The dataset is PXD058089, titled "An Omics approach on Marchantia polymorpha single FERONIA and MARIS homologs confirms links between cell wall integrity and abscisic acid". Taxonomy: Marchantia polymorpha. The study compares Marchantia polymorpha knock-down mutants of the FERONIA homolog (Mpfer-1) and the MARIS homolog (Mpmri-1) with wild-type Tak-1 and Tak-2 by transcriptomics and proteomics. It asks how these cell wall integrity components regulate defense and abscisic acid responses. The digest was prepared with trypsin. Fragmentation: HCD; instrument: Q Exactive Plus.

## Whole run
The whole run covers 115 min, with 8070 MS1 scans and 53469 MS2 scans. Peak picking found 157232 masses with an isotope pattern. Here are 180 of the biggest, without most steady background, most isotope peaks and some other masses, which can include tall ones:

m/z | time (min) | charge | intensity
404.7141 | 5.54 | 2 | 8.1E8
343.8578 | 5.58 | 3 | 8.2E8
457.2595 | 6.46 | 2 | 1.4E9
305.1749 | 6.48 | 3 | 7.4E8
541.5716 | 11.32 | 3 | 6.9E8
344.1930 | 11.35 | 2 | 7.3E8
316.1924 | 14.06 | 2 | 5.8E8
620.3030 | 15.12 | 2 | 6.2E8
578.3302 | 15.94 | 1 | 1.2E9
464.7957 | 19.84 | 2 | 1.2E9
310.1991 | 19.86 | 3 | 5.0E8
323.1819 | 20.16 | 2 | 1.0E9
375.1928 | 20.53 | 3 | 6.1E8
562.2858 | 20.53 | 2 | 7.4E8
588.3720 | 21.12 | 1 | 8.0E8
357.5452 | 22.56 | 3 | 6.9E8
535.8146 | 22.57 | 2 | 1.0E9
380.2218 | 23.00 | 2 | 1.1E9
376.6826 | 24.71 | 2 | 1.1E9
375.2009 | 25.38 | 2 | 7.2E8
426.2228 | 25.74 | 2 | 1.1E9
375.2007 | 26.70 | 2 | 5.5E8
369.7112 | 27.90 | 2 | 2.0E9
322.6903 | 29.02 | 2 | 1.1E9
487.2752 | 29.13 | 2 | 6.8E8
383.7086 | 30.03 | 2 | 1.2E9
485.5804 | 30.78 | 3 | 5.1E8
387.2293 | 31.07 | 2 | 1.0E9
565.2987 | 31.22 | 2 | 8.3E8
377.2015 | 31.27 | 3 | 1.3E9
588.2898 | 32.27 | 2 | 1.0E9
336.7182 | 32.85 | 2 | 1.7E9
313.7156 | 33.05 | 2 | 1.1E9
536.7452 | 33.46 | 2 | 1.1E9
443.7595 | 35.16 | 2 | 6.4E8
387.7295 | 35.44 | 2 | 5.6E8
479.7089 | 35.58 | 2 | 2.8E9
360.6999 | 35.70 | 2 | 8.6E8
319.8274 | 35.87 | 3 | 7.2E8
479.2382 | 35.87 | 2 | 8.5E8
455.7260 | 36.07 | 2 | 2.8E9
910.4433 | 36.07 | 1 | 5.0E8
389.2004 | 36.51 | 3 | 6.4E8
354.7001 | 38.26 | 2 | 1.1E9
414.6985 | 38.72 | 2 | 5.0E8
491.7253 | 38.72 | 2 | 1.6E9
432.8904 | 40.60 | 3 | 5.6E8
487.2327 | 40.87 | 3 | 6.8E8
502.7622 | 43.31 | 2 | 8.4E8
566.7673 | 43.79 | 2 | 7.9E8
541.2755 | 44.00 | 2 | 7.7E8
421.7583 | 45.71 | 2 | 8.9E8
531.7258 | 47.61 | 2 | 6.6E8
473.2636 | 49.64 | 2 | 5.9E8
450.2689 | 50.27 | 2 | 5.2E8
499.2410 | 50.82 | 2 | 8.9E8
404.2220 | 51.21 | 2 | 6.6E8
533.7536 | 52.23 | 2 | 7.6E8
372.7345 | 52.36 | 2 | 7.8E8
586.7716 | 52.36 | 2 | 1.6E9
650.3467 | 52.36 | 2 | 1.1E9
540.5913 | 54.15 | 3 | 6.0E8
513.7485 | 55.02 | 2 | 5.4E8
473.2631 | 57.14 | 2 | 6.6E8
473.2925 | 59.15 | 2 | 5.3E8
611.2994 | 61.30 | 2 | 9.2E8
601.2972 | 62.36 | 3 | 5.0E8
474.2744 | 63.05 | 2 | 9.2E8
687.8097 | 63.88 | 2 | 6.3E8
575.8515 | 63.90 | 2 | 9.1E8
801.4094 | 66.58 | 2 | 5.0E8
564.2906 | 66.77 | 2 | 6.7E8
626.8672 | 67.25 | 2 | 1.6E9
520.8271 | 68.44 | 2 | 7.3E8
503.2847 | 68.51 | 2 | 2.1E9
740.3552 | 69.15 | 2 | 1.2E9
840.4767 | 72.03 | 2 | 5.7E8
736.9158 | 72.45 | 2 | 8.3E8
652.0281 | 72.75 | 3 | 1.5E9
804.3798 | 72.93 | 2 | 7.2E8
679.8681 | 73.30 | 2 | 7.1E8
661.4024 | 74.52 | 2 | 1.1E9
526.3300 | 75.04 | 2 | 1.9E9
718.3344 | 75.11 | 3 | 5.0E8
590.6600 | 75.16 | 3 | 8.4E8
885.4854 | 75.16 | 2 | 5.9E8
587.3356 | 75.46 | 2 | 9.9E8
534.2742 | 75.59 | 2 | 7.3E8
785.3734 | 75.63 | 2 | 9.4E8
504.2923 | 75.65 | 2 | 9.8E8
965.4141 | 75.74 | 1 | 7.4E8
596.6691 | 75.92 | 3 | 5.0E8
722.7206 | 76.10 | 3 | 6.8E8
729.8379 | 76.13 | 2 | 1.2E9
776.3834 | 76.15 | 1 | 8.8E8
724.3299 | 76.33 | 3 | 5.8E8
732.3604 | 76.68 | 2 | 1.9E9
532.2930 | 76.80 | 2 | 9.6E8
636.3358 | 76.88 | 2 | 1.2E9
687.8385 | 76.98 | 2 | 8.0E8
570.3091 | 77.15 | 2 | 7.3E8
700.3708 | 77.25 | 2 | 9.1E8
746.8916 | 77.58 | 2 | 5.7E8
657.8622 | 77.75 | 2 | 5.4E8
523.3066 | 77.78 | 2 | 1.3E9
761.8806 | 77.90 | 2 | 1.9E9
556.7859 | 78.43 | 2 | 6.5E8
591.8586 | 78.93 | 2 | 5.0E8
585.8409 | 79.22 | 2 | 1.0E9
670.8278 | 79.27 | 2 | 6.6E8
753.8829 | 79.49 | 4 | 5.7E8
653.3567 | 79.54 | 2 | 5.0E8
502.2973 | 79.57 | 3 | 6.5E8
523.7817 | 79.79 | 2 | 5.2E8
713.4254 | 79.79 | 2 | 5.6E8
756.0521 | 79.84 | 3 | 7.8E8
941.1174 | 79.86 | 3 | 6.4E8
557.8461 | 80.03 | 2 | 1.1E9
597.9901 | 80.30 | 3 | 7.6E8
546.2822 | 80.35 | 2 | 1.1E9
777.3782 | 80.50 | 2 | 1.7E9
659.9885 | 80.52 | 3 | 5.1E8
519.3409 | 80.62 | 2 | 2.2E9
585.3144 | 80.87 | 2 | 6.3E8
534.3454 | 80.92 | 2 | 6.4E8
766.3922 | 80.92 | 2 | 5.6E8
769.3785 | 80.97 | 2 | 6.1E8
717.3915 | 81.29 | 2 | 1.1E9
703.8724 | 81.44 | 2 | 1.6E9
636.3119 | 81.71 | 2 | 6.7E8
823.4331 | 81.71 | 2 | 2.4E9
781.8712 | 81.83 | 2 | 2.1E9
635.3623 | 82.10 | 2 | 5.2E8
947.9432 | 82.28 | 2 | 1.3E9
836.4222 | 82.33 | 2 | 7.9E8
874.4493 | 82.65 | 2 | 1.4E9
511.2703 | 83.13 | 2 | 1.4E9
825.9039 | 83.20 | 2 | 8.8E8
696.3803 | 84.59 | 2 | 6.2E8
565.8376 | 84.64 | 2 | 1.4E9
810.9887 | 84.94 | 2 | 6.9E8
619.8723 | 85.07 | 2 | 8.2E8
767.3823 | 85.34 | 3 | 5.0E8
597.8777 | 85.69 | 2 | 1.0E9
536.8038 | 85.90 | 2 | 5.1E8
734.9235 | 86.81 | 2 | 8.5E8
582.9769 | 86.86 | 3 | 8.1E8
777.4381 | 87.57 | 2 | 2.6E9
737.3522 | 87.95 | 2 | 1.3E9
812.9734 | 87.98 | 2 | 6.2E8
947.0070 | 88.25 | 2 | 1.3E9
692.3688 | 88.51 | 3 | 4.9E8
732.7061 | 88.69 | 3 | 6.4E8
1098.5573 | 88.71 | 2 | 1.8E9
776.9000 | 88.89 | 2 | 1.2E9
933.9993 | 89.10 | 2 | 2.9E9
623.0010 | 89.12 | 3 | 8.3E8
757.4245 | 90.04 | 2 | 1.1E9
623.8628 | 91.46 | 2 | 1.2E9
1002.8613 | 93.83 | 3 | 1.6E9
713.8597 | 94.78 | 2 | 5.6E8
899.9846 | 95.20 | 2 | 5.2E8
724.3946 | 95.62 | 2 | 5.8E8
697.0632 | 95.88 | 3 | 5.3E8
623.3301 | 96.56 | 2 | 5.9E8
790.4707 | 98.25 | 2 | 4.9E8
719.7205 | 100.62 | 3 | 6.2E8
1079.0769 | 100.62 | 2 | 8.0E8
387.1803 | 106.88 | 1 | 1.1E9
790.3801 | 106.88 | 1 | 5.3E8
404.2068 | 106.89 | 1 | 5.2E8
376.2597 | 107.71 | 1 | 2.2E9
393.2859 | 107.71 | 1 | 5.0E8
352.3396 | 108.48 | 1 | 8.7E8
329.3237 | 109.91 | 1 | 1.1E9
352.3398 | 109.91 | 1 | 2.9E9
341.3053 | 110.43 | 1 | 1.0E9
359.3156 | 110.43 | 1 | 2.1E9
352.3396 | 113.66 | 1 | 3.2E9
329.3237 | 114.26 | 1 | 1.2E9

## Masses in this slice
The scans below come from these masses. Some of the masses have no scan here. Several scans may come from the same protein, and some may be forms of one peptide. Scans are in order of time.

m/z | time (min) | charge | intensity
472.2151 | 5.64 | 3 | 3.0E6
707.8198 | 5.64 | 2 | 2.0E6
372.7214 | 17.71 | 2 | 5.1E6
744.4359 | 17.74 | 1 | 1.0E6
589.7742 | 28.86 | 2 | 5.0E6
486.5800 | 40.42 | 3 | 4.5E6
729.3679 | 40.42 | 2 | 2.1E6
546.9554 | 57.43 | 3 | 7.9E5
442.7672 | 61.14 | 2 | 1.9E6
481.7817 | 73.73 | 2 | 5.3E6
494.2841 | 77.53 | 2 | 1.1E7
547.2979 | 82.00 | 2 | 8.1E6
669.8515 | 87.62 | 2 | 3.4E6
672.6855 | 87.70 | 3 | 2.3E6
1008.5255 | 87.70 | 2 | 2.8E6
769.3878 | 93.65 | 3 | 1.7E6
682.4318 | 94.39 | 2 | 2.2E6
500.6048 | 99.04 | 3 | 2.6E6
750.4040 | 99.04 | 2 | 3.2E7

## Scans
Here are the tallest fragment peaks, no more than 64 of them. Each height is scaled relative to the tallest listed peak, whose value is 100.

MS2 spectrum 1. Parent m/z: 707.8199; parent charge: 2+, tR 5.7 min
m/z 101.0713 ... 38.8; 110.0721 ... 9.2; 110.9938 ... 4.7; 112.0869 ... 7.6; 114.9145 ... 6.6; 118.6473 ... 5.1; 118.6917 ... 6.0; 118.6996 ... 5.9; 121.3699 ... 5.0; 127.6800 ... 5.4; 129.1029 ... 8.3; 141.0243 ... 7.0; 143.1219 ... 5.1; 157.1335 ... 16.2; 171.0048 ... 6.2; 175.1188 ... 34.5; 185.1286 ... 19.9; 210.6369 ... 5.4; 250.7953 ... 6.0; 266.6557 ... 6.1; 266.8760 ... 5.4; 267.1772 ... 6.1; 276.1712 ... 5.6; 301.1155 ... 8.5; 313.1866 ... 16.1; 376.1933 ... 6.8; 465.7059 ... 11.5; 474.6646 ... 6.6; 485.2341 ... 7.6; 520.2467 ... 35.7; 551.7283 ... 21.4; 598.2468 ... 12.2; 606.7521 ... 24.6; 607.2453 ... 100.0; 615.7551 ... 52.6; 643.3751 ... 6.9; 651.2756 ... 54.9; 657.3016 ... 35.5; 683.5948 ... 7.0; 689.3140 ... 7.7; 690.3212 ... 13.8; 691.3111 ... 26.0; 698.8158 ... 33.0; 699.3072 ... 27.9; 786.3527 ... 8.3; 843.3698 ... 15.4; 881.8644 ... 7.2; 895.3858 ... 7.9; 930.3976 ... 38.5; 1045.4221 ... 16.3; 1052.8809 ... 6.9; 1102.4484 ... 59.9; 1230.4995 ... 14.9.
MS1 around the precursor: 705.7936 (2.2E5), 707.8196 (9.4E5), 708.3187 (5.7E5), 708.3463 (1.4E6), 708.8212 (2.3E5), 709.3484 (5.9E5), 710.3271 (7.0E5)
Top candidate: LAQGDSGEHGSSNR
Confidence: 0.99
From: Sugar phosphate transporter domain-containing protein (AXG93_698s1230, A0A176VER3)
Marked peaks:
101.0713  immonium Q
110.0721  immonium H
112.0869  immonium R-NH3
157.1335  a_2
175.1188  y_1
185.1286  b_2
301.1155  QGD internal
313.1866  b_3
376.1933  y_3
465.7059  y_9^2
485.2341  b_5
520.2467  y_5
551.7283  y_11^2
606.7521  y_12-H2O^2
607.2453  y_12-NH3^2
615.7551  y_12^2
651.2756  y_13^2
657.3016  y_6
698.8158  precursor-H2O^2
699.3072  precursor-NH3^2
786.3527  y_7
843.3698  y_8
895.3858  b_9
930.3976  y_9
1045.4221  y_10
1102.4484  y_11
1230.4995  y_12

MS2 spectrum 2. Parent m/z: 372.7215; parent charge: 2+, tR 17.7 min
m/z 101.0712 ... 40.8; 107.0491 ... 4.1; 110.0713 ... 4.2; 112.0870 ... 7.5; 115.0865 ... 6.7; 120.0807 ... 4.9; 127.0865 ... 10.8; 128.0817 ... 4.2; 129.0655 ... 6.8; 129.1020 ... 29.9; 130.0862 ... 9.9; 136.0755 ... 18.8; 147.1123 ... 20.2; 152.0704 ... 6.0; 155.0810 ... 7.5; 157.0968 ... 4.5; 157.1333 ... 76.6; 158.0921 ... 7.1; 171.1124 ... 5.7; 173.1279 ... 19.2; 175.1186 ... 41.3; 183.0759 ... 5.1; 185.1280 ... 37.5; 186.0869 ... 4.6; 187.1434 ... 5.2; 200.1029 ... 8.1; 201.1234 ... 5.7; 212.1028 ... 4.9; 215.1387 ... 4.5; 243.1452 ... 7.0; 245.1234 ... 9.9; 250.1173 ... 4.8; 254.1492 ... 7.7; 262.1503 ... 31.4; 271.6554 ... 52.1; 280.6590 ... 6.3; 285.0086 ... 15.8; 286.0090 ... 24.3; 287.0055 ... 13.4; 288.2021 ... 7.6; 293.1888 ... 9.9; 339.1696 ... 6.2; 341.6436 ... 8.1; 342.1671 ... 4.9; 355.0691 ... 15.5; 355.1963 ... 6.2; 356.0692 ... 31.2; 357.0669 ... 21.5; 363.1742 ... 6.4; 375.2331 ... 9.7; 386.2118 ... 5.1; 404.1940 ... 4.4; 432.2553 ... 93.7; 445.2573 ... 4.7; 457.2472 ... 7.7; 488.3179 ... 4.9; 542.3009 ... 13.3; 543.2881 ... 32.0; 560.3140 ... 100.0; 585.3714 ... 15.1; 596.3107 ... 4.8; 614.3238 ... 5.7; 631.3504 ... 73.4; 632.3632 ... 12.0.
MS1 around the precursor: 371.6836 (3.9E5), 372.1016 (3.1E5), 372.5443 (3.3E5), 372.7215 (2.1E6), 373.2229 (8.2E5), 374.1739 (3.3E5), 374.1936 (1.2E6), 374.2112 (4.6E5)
Top candidate: LAQGISR
Confidence: 0.99
From: Uncharacterized protein (AXG93_1712s1710, A0A176W0G4)
Marked peaks:
101.0712  immonium Q
112.0870  immonium R-NH3
157.1333  a_2
158.0921  y_1-NH3
171.1124  GI internal
173.1279  IS-CO internal
175.1186  y_1
185.1280  b_2
186.0869  QG internal
200.1029  AQ internal
201.1234  IS internal
245.1234  y_2-NH3
262.1503  y_2
271.6554  y_5-H2O^2
280.6590  y_5^2
375.2331  y_3
432.2553  y_4
542.3009  y_5-H2O
543.2881  y_5-NH3
560.3140  y_5
614.3238  y_6-NH3
631.3504  y_6

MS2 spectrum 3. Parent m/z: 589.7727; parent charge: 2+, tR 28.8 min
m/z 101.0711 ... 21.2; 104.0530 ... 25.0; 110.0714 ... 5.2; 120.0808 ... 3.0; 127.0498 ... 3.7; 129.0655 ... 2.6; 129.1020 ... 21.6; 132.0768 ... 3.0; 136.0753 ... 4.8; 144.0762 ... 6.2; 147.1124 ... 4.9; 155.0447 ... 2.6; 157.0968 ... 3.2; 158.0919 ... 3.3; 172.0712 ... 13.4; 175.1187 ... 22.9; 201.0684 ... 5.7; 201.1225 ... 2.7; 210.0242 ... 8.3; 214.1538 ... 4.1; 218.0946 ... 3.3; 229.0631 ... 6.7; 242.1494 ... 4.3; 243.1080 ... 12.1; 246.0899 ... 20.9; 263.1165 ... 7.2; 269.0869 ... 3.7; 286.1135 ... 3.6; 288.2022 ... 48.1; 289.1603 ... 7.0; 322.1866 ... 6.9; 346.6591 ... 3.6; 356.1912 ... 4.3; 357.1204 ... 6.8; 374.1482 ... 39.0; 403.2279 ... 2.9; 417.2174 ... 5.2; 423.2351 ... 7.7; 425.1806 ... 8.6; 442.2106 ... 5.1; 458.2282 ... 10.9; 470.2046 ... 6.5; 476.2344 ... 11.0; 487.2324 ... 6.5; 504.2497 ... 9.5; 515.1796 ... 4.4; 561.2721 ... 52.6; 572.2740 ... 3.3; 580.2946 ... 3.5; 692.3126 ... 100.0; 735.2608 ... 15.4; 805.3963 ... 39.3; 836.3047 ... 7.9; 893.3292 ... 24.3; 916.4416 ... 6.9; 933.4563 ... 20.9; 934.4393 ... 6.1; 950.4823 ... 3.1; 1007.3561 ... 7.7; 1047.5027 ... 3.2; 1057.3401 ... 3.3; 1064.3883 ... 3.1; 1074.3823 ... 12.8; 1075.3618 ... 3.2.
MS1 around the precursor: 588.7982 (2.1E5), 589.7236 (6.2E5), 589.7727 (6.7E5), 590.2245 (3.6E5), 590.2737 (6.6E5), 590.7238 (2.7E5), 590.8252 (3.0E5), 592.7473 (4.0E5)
Top candidate: MNQIMGSQGGR
Confidence: 0.99
From: Exocyst complex component Sec8 (AXG93_197s1040, A0A176VWR5)
Marked peaks:
101.0711  immonium Q
104.0530  immonium M
158.0919  y_1-NH3
175.1187  y_1
214.1538  QI-CO internal
218.0946  a_2
229.0631  b_2-NH3
242.1494  QI internal
243.1080  NQ internal
246.0899  b_2
289.1603  y_3
346.6591  y_7^2
356.1912  NQI internal
357.1204  b_3-NH3
374.1482  b_3
417.2174  y_4
458.2282  y_9-H2O^2
470.2046  b_4-NH3
487.2324  b_4
504.2497  y_5
561.2721  y_6
692.3126  y_7
805.3963  y_8
933.4563  y_9
1047.5027  y_10

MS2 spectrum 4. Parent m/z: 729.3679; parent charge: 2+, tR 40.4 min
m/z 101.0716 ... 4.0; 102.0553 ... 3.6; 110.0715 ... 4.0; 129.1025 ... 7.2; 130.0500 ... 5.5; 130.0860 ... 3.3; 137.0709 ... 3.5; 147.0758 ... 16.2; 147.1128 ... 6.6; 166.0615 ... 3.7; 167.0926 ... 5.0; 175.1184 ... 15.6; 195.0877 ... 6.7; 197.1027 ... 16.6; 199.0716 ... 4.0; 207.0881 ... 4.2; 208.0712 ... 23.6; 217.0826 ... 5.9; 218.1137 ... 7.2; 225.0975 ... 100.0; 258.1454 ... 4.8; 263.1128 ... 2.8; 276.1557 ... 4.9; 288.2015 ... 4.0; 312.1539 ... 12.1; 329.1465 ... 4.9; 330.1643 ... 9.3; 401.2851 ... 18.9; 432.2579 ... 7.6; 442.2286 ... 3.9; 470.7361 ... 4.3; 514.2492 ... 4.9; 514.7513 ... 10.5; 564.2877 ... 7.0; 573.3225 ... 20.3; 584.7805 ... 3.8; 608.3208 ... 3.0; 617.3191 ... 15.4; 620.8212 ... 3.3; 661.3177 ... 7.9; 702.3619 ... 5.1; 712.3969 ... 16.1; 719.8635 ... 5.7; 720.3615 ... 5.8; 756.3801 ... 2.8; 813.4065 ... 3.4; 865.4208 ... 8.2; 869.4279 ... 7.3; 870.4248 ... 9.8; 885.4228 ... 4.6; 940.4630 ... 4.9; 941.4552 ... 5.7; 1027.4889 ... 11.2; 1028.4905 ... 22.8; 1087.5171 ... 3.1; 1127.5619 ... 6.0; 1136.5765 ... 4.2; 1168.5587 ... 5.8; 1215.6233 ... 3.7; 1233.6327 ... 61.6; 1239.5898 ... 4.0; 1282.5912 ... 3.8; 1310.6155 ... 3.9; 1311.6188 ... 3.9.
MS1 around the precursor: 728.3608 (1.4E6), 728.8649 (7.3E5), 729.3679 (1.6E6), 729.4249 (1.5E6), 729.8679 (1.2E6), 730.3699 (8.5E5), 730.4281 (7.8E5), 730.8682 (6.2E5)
Top candidate: SHPGTLYEPTVEK
Confidence: 0.99
From: Exocyst complex component Sec8 (AXG93_197s1040, A0A176VWR5)
Marked peaks:
102.0553  immonium E
110.0715  immonium H
129.1025  y_1-H2O
130.0860  y_1-NH3
147.1128  y_1
197.1027  a_2
207.0881  b_2-H2O
225.0975  b_2
258.1454  y_2-H2O
276.1557  y_2
312.1539  TVE-H2O internal
330.1643  TVE internal
573.3225  y_5
608.3208  y_11-H2O^2
617.3191  y_11^2
661.3177  PGTLYE internal
702.3619  y_6
720.3615  precursor-H2O^2
865.4208  y_7
885.4228  b_8
1136.5765  y_10
1215.6233  y_11-H2O
1233.6327  y_11
1311.6188  b_12

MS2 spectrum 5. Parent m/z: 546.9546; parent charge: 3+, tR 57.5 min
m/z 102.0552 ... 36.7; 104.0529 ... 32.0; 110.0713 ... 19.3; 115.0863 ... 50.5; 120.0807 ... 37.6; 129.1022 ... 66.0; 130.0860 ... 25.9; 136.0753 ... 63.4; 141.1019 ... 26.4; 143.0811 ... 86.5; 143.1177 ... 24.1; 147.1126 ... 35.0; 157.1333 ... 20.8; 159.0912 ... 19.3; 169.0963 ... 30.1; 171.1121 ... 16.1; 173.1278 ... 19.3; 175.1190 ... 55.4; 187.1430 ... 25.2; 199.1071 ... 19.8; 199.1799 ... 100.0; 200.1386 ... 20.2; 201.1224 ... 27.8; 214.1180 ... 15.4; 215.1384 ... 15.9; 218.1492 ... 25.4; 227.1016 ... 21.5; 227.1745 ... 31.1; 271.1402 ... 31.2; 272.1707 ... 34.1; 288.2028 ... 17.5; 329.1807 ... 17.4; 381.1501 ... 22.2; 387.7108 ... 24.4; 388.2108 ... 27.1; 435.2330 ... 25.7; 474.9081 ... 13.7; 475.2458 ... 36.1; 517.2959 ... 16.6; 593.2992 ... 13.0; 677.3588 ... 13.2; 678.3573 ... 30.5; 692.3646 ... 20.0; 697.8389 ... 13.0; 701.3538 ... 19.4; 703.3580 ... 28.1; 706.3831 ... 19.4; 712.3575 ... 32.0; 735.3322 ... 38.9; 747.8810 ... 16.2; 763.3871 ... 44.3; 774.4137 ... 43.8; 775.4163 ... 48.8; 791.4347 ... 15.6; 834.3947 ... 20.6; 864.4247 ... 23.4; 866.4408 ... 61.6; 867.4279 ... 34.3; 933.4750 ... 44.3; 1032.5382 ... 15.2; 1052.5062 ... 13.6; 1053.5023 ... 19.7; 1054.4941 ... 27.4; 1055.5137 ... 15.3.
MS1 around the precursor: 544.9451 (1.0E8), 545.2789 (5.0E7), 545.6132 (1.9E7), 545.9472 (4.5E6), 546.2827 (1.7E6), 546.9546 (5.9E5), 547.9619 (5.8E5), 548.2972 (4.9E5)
Top candidate: ILENHVVVGEAMEAK
Confidence: 0.99
From: Exocyst complex component Sec8 (AXG93_197s1040, A0A176VWR5)
Marked peaks:
102.0552  immonium E
104.0529  immonium M
110.0713  immonium H
129.1022  y_1-H2O
130.0860  y_1-NH3
147.1126  y_1
199.1799  a_2
200.1386  y_2-H2O
201.1224  y_2-NH3
218.1492  y_2
227.1745  b_2
329.1807  y_3-H2O
381.1501  ENH internal
697.8389  y_13-H2O^2
706.3831  b_6
735.3322  y_7
763.3871  y_14^2
834.3947  y_8
933.4750  y_9
1032.5382  y_10

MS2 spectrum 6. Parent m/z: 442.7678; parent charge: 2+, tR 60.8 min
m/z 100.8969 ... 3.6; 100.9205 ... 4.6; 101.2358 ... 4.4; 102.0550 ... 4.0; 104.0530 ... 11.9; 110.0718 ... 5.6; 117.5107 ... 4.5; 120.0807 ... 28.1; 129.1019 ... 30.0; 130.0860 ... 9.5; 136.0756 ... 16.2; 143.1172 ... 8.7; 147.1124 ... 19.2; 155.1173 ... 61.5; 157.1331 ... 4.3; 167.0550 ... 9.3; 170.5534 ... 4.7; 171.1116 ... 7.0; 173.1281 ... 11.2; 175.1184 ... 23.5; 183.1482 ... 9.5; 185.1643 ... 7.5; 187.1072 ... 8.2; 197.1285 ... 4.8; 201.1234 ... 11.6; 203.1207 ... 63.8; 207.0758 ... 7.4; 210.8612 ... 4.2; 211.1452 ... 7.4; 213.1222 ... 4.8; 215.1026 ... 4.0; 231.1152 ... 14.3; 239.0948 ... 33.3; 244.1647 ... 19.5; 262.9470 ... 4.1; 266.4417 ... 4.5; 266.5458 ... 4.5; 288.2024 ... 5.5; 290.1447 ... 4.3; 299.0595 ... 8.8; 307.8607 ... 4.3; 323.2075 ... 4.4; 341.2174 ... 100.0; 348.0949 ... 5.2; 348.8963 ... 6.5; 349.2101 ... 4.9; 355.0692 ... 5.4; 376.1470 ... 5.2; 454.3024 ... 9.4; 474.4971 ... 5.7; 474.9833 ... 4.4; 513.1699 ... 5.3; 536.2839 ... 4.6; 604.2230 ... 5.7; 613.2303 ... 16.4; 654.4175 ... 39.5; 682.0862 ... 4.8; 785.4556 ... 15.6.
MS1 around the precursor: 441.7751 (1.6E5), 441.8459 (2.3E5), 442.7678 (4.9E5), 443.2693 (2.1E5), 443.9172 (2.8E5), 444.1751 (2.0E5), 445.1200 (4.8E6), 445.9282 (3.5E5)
Top candidate: VMSLLPPK
Confidence: 0.99
From: Exocyst complex component Sec8 (AXG93_197s1040, A0A176VWR5)
Marked peaks:
104.0530  immonium M
129.1019  y_1-H2O
130.0860  y_1-NH3
147.1124  y_1
173.1281  SL-CO internal
183.1482  LP-CO internal
201.1234  SL internal
203.1207  a_2
211.1452  LP internal
231.1152  b_2
244.1647  y_2
323.2075  y_3-H2O
341.2174  y_3
454.3024  y_4
654.4175  y_6
785.4556  y_7

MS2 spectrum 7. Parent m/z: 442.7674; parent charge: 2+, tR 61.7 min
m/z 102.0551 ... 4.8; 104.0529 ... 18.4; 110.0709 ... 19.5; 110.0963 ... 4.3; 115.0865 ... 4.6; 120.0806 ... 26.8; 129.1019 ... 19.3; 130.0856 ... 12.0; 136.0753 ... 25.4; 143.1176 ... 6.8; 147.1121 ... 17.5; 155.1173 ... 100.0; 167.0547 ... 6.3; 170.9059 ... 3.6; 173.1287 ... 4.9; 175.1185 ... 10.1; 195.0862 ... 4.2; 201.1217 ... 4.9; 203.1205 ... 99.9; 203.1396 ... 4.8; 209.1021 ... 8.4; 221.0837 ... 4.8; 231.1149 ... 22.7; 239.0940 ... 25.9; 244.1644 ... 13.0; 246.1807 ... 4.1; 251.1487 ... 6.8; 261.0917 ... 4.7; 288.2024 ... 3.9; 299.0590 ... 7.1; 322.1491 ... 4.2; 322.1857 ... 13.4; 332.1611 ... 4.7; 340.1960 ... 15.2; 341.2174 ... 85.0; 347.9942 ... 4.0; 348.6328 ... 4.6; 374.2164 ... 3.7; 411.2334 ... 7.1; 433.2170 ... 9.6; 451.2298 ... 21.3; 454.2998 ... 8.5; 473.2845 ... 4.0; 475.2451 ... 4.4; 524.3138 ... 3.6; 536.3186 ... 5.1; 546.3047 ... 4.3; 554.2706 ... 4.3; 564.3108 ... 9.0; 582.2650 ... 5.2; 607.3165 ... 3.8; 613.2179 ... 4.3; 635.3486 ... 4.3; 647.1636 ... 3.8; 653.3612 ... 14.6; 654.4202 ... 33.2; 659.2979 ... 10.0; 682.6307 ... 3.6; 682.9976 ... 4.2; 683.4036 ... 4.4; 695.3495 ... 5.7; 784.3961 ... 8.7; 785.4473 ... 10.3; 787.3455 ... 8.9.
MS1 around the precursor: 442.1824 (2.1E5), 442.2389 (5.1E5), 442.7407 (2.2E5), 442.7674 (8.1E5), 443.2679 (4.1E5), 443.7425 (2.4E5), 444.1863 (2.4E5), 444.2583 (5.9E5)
Same precursor as scan 6. Shared peaks include that scan's b_2, y_1, y_2, y_3, y_4 and y_6.
Top candidate: VMSLLPPK
Confidence: 0.99
From: Exocyst complex component Sec8 (AXG93_197s1040, A0A176VWR5)
Marked peaks:
104.0529  immonium M
129.1019  y_1-H2O
130.0856  y_1-NH3
147.1121  y_1
203.1205  a_2
231.1149  b_2
244.1644  y_2
332.1611  MSL internal
341.2174  y_3
454.2998  y_4
654.4202  y_6

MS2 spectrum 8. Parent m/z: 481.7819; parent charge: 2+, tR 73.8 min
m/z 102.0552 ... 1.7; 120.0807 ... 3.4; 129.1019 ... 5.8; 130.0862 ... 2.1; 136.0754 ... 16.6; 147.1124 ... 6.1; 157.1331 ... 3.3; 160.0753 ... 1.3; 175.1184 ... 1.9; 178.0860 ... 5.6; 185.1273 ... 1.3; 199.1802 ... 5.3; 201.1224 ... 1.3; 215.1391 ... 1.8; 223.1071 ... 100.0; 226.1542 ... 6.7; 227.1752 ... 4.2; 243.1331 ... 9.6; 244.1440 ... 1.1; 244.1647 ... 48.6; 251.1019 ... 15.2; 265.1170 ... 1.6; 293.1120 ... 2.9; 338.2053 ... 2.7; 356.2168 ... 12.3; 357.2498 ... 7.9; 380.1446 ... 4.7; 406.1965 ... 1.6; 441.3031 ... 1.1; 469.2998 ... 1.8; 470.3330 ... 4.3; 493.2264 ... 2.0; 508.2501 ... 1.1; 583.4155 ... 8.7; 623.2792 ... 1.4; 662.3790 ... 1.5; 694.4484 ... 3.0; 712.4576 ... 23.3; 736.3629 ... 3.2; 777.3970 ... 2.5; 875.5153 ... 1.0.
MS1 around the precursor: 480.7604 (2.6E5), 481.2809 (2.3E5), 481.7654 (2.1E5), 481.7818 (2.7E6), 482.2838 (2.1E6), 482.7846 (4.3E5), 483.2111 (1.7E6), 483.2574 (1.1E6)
Top candidate: SYELLLPK
Confidence: 0.99
From: Metallo-beta-lactamase domain-containing protein (AXG93_3810s1350, A0A176VCS2)
Marked peaks:
102.0552  immonium E
129.1019  y_1-H2O
130.0862  y_1-NH3
136.0754  immonium Y
147.1124  y_1
199.1802  LL-CO internal
215.1391  EL-CO internal
223.1071  a_2
226.1542  y_2-H2O
227.1752  LL internal
243.1331  EL internal
244.1647  y_2
251.1019  b_2
265.1170  YE-CO internal
293.1120  YE internal
338.2053  ELL-H2O internal
356.2168  ELL internal
357.2498  y_3
380.1446  b_3
406.1965  YEL internal
469.2998  ELLL internal
470.3330  y_4
493.2264  b_4
583.4155  y_5
694.4484  y_6-H2O
712.4576  y_6
875.5153  y_7

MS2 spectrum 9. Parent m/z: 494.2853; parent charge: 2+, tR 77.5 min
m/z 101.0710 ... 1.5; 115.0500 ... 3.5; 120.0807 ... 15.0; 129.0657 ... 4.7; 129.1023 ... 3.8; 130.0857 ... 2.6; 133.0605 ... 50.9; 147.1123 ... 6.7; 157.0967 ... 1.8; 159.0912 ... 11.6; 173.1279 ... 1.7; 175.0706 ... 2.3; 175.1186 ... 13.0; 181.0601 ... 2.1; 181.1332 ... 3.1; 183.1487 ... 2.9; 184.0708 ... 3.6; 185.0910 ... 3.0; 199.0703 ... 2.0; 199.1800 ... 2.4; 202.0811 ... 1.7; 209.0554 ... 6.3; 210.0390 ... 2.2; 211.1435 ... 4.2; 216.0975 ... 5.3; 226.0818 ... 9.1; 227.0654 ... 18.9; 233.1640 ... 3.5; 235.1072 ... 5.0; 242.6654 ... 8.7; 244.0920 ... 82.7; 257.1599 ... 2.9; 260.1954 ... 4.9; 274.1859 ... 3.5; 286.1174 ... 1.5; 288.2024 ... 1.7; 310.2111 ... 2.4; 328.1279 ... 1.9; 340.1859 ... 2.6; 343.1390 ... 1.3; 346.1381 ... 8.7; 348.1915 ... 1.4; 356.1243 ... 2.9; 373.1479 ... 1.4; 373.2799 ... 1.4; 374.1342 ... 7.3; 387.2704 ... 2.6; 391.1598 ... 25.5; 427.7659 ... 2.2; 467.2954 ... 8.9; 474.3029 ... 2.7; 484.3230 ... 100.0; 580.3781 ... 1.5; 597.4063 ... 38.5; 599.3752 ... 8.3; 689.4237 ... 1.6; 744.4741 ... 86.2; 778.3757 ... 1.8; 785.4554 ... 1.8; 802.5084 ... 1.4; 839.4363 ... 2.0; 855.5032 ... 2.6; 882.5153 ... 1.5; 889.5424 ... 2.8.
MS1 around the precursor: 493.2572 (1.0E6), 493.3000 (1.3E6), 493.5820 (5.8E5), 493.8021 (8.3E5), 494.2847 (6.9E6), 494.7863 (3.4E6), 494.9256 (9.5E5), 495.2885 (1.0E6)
Top candidate: DQFLPIVR
Confidence: 0.99
From: Exocyst complex component Sec8 (AXG93_197s1040, A0A176VWR5)
Marked peaks:
101.0710  immonium Q
120.0807  immonium F
175.1186  y_1
183.1487  LP-CO internal
211.1435  LP internal
216.0975  a_2
226.0818  b_2-H2O
227.0654  b_2-NH3
242.6654  y_4^2
244.0920  b_2
257.1599  y_2-NH3
274.1859  y_2
310.2111  PIV internal
373.1479  b_3-H2O
374.1342  b_3-NH3
387.2704  y_3
391.1598  b_3
467.2954  y_4-NH3
484.3230  y_4
580.3781  y_5-NH3
597.4063  y_5
744.4741  y_6
855.5032  y_7-NH3

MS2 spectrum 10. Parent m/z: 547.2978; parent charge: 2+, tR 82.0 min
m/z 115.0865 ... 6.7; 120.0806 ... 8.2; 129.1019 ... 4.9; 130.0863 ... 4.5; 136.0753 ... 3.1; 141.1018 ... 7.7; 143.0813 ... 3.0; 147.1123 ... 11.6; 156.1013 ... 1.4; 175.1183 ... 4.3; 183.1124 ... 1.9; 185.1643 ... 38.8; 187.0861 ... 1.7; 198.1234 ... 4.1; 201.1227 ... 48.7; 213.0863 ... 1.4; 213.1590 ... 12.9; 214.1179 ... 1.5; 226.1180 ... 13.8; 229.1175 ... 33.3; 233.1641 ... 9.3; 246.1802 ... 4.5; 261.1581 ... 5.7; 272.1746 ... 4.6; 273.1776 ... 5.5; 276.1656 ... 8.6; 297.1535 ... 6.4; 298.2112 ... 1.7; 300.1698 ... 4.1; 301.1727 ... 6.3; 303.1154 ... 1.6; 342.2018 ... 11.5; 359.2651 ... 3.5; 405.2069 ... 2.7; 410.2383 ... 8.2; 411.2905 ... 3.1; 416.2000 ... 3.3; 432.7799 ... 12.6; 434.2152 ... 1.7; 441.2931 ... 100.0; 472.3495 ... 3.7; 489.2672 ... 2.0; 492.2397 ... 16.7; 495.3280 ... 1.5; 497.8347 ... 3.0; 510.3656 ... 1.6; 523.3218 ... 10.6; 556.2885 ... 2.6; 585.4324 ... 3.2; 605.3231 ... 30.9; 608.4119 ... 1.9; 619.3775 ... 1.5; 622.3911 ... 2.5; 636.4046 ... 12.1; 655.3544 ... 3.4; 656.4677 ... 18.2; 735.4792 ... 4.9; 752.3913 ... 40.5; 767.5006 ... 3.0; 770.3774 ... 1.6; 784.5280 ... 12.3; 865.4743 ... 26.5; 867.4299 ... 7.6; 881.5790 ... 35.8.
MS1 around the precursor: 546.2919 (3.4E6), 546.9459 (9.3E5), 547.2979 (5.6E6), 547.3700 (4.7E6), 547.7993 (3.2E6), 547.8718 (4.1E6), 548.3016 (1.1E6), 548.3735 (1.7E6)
Top candidate: DILFISETR
Confidence: 0.50
Next best: DILFLSETR, 0.50
Leucine and isoleucine cannot be told apart here.
From: Actin-related protein 2/3 complex subunit (Mp_4g20510, A0AAF6BBZ8)
Marked peaks, assuming the first:
120.0806  immonium F
175.1183  y_1
201.1227  a_2
229.1175  b_2
276.1656  y_2
342.2018  b_3
405.2069  y_3
489.2672  b_4
492.2397  y_4
605.3231  y_5
752.3913  y_6
865.4743  y_7

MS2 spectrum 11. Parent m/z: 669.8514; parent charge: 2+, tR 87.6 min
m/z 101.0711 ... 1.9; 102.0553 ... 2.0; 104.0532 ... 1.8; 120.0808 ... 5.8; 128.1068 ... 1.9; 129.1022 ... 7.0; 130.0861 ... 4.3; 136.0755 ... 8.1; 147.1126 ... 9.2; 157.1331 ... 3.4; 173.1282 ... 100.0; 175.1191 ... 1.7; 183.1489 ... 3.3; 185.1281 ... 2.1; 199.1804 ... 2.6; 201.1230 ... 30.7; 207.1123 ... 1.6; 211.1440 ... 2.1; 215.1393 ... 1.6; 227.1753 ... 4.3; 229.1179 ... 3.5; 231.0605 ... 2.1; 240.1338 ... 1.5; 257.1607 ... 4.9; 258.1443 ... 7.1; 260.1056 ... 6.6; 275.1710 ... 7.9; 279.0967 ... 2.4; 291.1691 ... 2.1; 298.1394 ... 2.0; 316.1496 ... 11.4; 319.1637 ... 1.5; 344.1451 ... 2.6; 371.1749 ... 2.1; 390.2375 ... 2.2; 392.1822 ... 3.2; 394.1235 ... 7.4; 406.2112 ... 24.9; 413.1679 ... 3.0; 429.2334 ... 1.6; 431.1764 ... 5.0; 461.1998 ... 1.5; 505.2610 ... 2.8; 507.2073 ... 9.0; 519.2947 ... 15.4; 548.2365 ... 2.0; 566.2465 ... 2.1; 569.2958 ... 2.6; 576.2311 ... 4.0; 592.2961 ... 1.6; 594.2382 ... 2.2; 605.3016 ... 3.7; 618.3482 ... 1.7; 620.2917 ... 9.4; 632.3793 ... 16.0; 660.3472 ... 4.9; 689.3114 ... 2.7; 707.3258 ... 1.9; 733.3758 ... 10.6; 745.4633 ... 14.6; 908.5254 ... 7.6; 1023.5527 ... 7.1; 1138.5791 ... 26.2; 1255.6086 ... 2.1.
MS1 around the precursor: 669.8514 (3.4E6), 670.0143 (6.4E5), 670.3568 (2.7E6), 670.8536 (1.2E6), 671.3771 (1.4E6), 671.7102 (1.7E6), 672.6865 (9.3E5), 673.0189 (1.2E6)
Top candidate: SLDDYLLIMQK
Confidence: 0.99
From: Uncharacterized protein (AXG93_1712s1710, A0A176W0G4)
Marked peaks:
101.0711  immonium Q
104.0532  immonium M
129.1022  y_1-H2O
130.0861  y_1-NH3
136.0755  immonium Y
147.1126  y_1
173.1282  a_2
199.1804  LL-CO internal
201.1230  b_2
227.1753  LL internal
229.1179  LD internal
231.0605  DD internal
257.1607  y_2-H2O
258.1443  y_2-NH3
260.1056  MQ internal
275.1710  y_2
279.0967  DY internal
298.1394  b_3-H2O
316.1496  b_3
344.1451  LDD internal
390.2375  YLL internal
392.1822  DYL internal
394.1235  DDY internal
406.2112  y_3
413.1679  b_4-H2O
431.1764  b_4
505.2610  DYLL internal
507.2073  LDDY internal
519.2947  y_4
566.2465  a_5
576.2311  b_5-H2O
594.2382  b_5
632.3793  y_5
689.3114  b_6-H2O
707.3258  b_6
745.4633  y_6
908.5254  y_7
1023.5527  y_8
1138.5791  y_9

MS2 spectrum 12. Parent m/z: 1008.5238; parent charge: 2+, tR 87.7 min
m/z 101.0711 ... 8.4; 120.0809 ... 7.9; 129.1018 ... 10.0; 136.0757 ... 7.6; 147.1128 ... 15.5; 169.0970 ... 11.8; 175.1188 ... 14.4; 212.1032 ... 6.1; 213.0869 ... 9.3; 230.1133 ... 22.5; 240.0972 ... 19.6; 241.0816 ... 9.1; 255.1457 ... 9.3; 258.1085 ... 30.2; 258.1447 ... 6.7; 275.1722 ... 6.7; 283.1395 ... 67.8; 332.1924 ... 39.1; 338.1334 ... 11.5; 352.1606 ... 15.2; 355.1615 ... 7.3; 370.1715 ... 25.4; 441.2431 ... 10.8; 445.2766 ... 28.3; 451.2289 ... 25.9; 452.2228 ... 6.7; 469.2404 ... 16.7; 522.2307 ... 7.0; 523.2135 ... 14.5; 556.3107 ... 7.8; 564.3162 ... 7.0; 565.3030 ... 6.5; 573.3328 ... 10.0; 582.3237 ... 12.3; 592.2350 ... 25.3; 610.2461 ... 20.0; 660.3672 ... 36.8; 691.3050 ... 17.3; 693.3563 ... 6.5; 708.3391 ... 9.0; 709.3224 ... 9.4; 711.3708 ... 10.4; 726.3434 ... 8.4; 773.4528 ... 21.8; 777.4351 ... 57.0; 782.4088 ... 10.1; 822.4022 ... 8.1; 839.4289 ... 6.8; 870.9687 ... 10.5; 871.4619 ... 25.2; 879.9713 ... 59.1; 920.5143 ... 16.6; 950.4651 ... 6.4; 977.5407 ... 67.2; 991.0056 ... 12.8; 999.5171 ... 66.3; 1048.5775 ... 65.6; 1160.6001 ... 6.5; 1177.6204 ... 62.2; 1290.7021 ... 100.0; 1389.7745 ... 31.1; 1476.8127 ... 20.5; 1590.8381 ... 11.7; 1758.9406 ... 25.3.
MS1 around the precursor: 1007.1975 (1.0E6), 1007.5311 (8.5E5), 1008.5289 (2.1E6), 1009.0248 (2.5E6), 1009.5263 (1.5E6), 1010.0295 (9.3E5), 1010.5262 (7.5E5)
Top candidate: QEPANSVLEAGFLSQLGQK
Confidence: 0.99
From: Exocyst complex component Sec8 (AXG93_197s1040, A0A176VWR5)
Marked peaks:
101.0711  a_1
120.0809  immonium F
129.1018  y_1-H2O
147.1128  y_1
169.0970  PA internal
230.1133  a_2
240.0972  b_2-H2O
241.0816  b_2-NH3
258.1085  b_2
258.1447  y_2-NH3
275.1722  y_2
283.1395  PAN internal
332.1924  y_3
338.1334  b_3-NH3
355.1615  b_3
370.1715  PANS internal
445.2766  y_4
469.2404  PANSV internal
522.2307  b_5-H2O
523.2135  b_5-NH3
556.3107  y_5-NH3
573.3328  y_5
582.3237  PANSVL internal
610.2461  b_6-NH3
660.3672  y_6
726.3434  b_7
773.4528  y_7
822.4022  b_8-NH3
839.4289  b_8
870.9687  y_17-H2O^2
871.4619  y_17-NH3^2
879.9713  y_17^2
920.5143  y_8
950.4651  b_9-H2O
977.5407  y_9
999.5171  precursor-H2O^2
1048.5775  y_10
1160.6001  y_11-NH3
1177.6204  y_11
1290.7021  y_12
1389.7745  y_13
1476.8127  y_14
1590.8381  y_15
1758.9406  y_17

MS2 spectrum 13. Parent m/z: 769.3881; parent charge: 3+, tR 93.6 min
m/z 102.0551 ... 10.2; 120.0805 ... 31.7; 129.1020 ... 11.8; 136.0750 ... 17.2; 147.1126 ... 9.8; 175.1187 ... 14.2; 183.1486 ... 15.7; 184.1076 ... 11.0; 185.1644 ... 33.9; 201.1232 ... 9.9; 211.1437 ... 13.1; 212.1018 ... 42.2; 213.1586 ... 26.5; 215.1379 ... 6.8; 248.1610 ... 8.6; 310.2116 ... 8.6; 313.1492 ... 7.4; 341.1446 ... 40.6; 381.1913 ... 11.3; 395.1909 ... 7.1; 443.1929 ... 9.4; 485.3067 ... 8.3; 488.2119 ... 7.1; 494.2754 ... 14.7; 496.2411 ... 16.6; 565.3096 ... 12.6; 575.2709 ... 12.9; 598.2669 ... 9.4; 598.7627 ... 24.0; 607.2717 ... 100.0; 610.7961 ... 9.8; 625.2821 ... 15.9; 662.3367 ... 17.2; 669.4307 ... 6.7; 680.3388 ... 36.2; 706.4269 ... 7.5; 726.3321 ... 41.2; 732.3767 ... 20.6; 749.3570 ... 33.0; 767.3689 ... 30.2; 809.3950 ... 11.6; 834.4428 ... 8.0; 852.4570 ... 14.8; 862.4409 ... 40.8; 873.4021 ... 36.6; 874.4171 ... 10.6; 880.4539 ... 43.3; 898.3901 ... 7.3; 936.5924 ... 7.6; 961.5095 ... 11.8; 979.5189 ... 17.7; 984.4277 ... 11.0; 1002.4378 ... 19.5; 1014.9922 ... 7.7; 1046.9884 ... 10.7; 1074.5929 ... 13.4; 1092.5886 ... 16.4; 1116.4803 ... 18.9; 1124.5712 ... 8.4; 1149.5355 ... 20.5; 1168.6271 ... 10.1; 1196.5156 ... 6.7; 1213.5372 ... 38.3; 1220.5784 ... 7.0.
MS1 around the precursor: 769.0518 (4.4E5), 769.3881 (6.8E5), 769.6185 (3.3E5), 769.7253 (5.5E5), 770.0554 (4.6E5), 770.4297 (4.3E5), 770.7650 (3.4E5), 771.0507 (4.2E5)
Top candidate: VLPPWLADSIPNEFTETM[Oxidation]TK via the M+1 peak
Confidence: 0.99
From: Exocyst complex component Sec8 (AXG93_197s1040, A0A176VWR5)
Marked peaks:
102.0551  immonium E
120.0805  immonium F
129.1020  y_1-H2O
147.1126  y_1
183.1486  LP-CO internal
184.1076  PN-CO internal
185.1644  a_2
201.1232  SI internal
211.1437  LP internal
212.1018  PN internal
213.1586  b_2
248.1610  y_2
310.2116  b_3
313.1492  y_5^2
341.1446  PNE internal
381.1913  PPW internal
395.1909  y_3
488.2119  PNEF internal
494.2754  LPPW internal
496.2411  y_4
565.3096  PPWLA internal
575.2709  y_10-CH4SO^2
598.2669  y_10-H2O^2
598.7627  y_10-NH3^2
607.2717  y_10^2
625.2821  y_5
662.3367  y_6-CH4SO
680.3388  PPWLAD internal
706.4269  b_6
726.3321  y_6
809.3950  y_7-CH4SO
873.4021  y_7
961.5095  b_9-H2O
979.5189  b_9
984.4277  y_8-H2O
1002.4378  y_8
1014.9922  y_18-CH4SO^2
1046.9884  y_18^2
1074.5929  b_10-H2O
1092.5886  b_10
1116.4803  y_9
1149.5355  y_10-CH4SO
1196.5156  y_10-NH3
1213.5372  y_10

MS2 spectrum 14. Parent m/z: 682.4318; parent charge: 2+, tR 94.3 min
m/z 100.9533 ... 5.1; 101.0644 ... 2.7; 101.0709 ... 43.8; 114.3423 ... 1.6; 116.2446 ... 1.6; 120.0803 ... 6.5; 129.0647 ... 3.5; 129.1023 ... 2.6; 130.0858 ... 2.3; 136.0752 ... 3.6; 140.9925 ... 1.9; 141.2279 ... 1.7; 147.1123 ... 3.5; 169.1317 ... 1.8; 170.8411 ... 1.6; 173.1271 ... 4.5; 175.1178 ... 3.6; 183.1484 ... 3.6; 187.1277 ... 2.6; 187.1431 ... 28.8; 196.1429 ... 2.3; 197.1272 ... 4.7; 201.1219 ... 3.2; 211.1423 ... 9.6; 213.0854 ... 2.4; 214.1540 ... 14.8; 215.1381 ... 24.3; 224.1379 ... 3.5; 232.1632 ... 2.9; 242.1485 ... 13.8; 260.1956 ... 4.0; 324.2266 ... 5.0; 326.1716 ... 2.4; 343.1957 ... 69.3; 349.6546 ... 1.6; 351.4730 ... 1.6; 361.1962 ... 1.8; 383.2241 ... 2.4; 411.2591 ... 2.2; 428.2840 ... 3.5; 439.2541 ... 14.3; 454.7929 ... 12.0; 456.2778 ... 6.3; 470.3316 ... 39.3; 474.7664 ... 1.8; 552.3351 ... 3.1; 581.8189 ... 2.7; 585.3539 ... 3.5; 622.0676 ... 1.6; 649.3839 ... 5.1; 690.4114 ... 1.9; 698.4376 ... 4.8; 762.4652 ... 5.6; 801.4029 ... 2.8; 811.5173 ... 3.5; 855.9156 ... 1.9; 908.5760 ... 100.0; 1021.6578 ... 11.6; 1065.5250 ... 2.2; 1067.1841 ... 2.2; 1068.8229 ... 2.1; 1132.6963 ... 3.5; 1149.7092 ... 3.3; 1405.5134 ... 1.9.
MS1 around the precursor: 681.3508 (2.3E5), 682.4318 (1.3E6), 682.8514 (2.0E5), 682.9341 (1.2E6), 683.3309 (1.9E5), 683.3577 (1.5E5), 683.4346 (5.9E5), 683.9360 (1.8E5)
Top candidate: TLQIPIIDPLLK
Confidence: 0.99
From: ENT domain-containing protein (AXG93_2415s1070, A0A176VUP1)
Marked peaks:
101.0709  immonium Q
129.1023  y_1-H2O
130.0858  y_1-NH3
147.1123  y_1
183.1484  IP-CO internal
187.1431  a_2
197.1272  b_2-H2O
211.1423  IP internal
213.0854  DP internal
214.1540  LQ-CO internal
215.1381  b_2
242.1485  LQ internal
260.1956  y_2
324.2266  IPI internal
326.1716  b_3-NH3
343.1957  b_3
428.2840  a_4
439.2541  b_4-NH3
454.7929  y_8^2
456.2778  b_4
470.3316  y_4
585.3539  y_5
649.3839  b_6-NH3
698.4376  y_6
762.4652  b_7-NH3
811.5173  y_7
908.5760  y_8
1021.6578  y_9
1132.6963  y_10-NH3
1149.7092  y_10

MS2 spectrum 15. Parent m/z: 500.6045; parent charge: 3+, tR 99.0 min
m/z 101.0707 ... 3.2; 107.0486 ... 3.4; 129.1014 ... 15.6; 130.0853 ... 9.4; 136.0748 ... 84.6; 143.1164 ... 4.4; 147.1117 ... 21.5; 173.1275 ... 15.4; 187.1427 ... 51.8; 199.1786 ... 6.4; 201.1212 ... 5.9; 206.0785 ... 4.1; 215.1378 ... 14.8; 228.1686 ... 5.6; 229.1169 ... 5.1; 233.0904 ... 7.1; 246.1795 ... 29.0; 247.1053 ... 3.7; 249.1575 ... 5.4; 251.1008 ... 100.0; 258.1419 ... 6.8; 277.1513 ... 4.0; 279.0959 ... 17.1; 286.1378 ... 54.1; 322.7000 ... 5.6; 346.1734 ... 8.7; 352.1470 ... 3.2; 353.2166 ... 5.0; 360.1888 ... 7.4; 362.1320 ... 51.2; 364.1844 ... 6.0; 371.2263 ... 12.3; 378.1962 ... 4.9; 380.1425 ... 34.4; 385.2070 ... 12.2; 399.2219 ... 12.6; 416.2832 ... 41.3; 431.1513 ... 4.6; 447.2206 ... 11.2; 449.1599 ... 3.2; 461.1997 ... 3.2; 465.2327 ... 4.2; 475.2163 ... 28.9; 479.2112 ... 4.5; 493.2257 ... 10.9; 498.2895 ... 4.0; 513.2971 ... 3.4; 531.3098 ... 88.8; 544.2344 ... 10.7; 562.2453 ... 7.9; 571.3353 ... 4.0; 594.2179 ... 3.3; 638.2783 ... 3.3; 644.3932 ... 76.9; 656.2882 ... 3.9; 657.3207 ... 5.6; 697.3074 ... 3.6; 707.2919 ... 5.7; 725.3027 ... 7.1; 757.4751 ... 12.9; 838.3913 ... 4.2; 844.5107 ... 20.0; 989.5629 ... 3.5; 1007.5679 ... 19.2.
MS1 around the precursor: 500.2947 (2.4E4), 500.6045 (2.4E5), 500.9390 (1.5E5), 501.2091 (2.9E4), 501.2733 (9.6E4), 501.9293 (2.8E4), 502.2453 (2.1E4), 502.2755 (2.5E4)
Top candidate: DYTIYSLIDGLVK
Confidence: 0.99
From: Large ribosomal subunit protein bL27c (Mp_5g06170, A0AAF6BFH2)
Marked peaks:
129.1014  y_1-H2O
130.0853  y_1-NH3
136.0748  immonium Y
147.1117  y_1
173.1275  SL-CO internal
187.1427  TI-CO internal
201.1212  SL internal
215.1378  TI internal
228.1686  y_2-H2O
229.1169  ID internal
246.1795  y_2
249.1575  IY-CO internal
251.1008  a_2
277.1513  IY internal
279.0959  b_2
286.1378  IDG internal
322.7000  y_6^2
346.1734  IYS-H2O internal
352.1470  a_3
362.1320  b_3-H2O
364.1844  IYS internal
380.1425  b_3
385.2070  DGLV internal
399.2219  LIDG internal
416.2832  y_4
465.2327  a_4
475.2163  b_4-H2O
493.2257  b_4
513.2971  y_5-H2O
531.3098  y_5
638.2783  b_5-H2O
644.3932  y_6
656.2882  b_5
725.3027  b_6-H2O
757.4751  y_7
838.3913  b_7-H2O
844.5107  y_8
989.5629  y_9-H2O
1007.5679  y_9

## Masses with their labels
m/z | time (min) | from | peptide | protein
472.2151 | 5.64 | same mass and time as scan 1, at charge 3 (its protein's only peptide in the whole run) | LAQGDSGEHGSSNR | Sugar phosphate transporter domain-containing protein (A0A176VER3) (rests on one peptide)
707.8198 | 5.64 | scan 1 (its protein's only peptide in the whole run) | LAQGDSGEHGSSNR | Sugar phosphate transporter domain-containing protein (A0A176VER3) (rests on one peptide)
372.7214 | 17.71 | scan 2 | LAQGISR | Uncharacterized protein (A0A176W0G4)
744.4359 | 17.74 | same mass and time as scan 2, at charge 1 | LAQGISR | Uncharacterized protein (A0A176W0G4)
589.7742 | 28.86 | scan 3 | MNQIMGSQGGR | Exocyst complex component Sec8 (A0A176VWR5)
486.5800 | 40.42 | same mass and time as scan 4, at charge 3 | SHPGTLYEPTVEK | Exocyst complex component Sec8 (A0A176VWR5)
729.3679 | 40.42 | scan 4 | SHPGTLYEPTVEK | Exocyst complex component Sec8 (A0A176VWR5)
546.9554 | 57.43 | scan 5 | ILENHVVVGEAMEAK | Exocyst complex component Sec8 (A0A176VWR5)
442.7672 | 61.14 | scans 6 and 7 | VMSLLPPK | Exocyst complex component Sec8 (A0A176VWR5)
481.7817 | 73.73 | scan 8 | SYELLLPK | Metallo-beta-lactamase domain-containing protein (A0A176VCS2)
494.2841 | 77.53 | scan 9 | DQFLPIVR | Exocyst complex component Sec8 (A0A176VWR5)
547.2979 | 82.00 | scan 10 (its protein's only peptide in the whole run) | DILFISETR (I or L uncertain) | Actin-related protein 2/3 complex subunit (A0AAF6BBZ8) (rests on one peptide)
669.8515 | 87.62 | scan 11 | SLDDYLLIMQK | Uncharacterized protein (A0A176W0G4)
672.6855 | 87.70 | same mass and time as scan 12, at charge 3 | QEPANSVLEAGFLSQLGQK | Exocyst complex component Sec8 (A0A176VWR5)
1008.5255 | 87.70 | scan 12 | QEPANSVLEAGFLSQLGQK | Exocyst complex component Sec8 (A0A176VWR5)
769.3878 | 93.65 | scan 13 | VLPPWLADSIPNEFTETM[Oxidation]TK via the M+1 peak | Exocyst complex component Sec8 (A0A176VWR5)
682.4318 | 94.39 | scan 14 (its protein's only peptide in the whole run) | TLQIPIIDPLLK | ENT domain-containing protein (A0A176VUP1) (rests on one peptide)
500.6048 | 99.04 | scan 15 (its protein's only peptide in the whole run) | DYTIYSLIDGLVK | Large ribosomal subunit protein bL27c (A0AAF6BFH2) (rests on one peptide)
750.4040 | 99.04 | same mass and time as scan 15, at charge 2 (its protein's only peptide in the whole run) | DYTIYSLIDGLVK | Large ribosomal subunit protein bL27c (A0AAF6BFH2) (rests on one peptide)

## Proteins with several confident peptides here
- Scans 2 and 11: 2 peptides of Uncharacterized protein (AXG93_1712s1710, A0A176W0G4). These scans cover residues 308-314 and 385-395 of its 518 residues.
- Scans 3, 4, 5, 6, 7, 9, 12 and 13: 7 peptides of Exocyst complex component Sec8 (AXG93_197s1040, A0A176VWR5). These scans cover residues 330-349, 482-496, 605-615, 655-662, 681-688, 709-721 and 796-814 of its 1099 residues.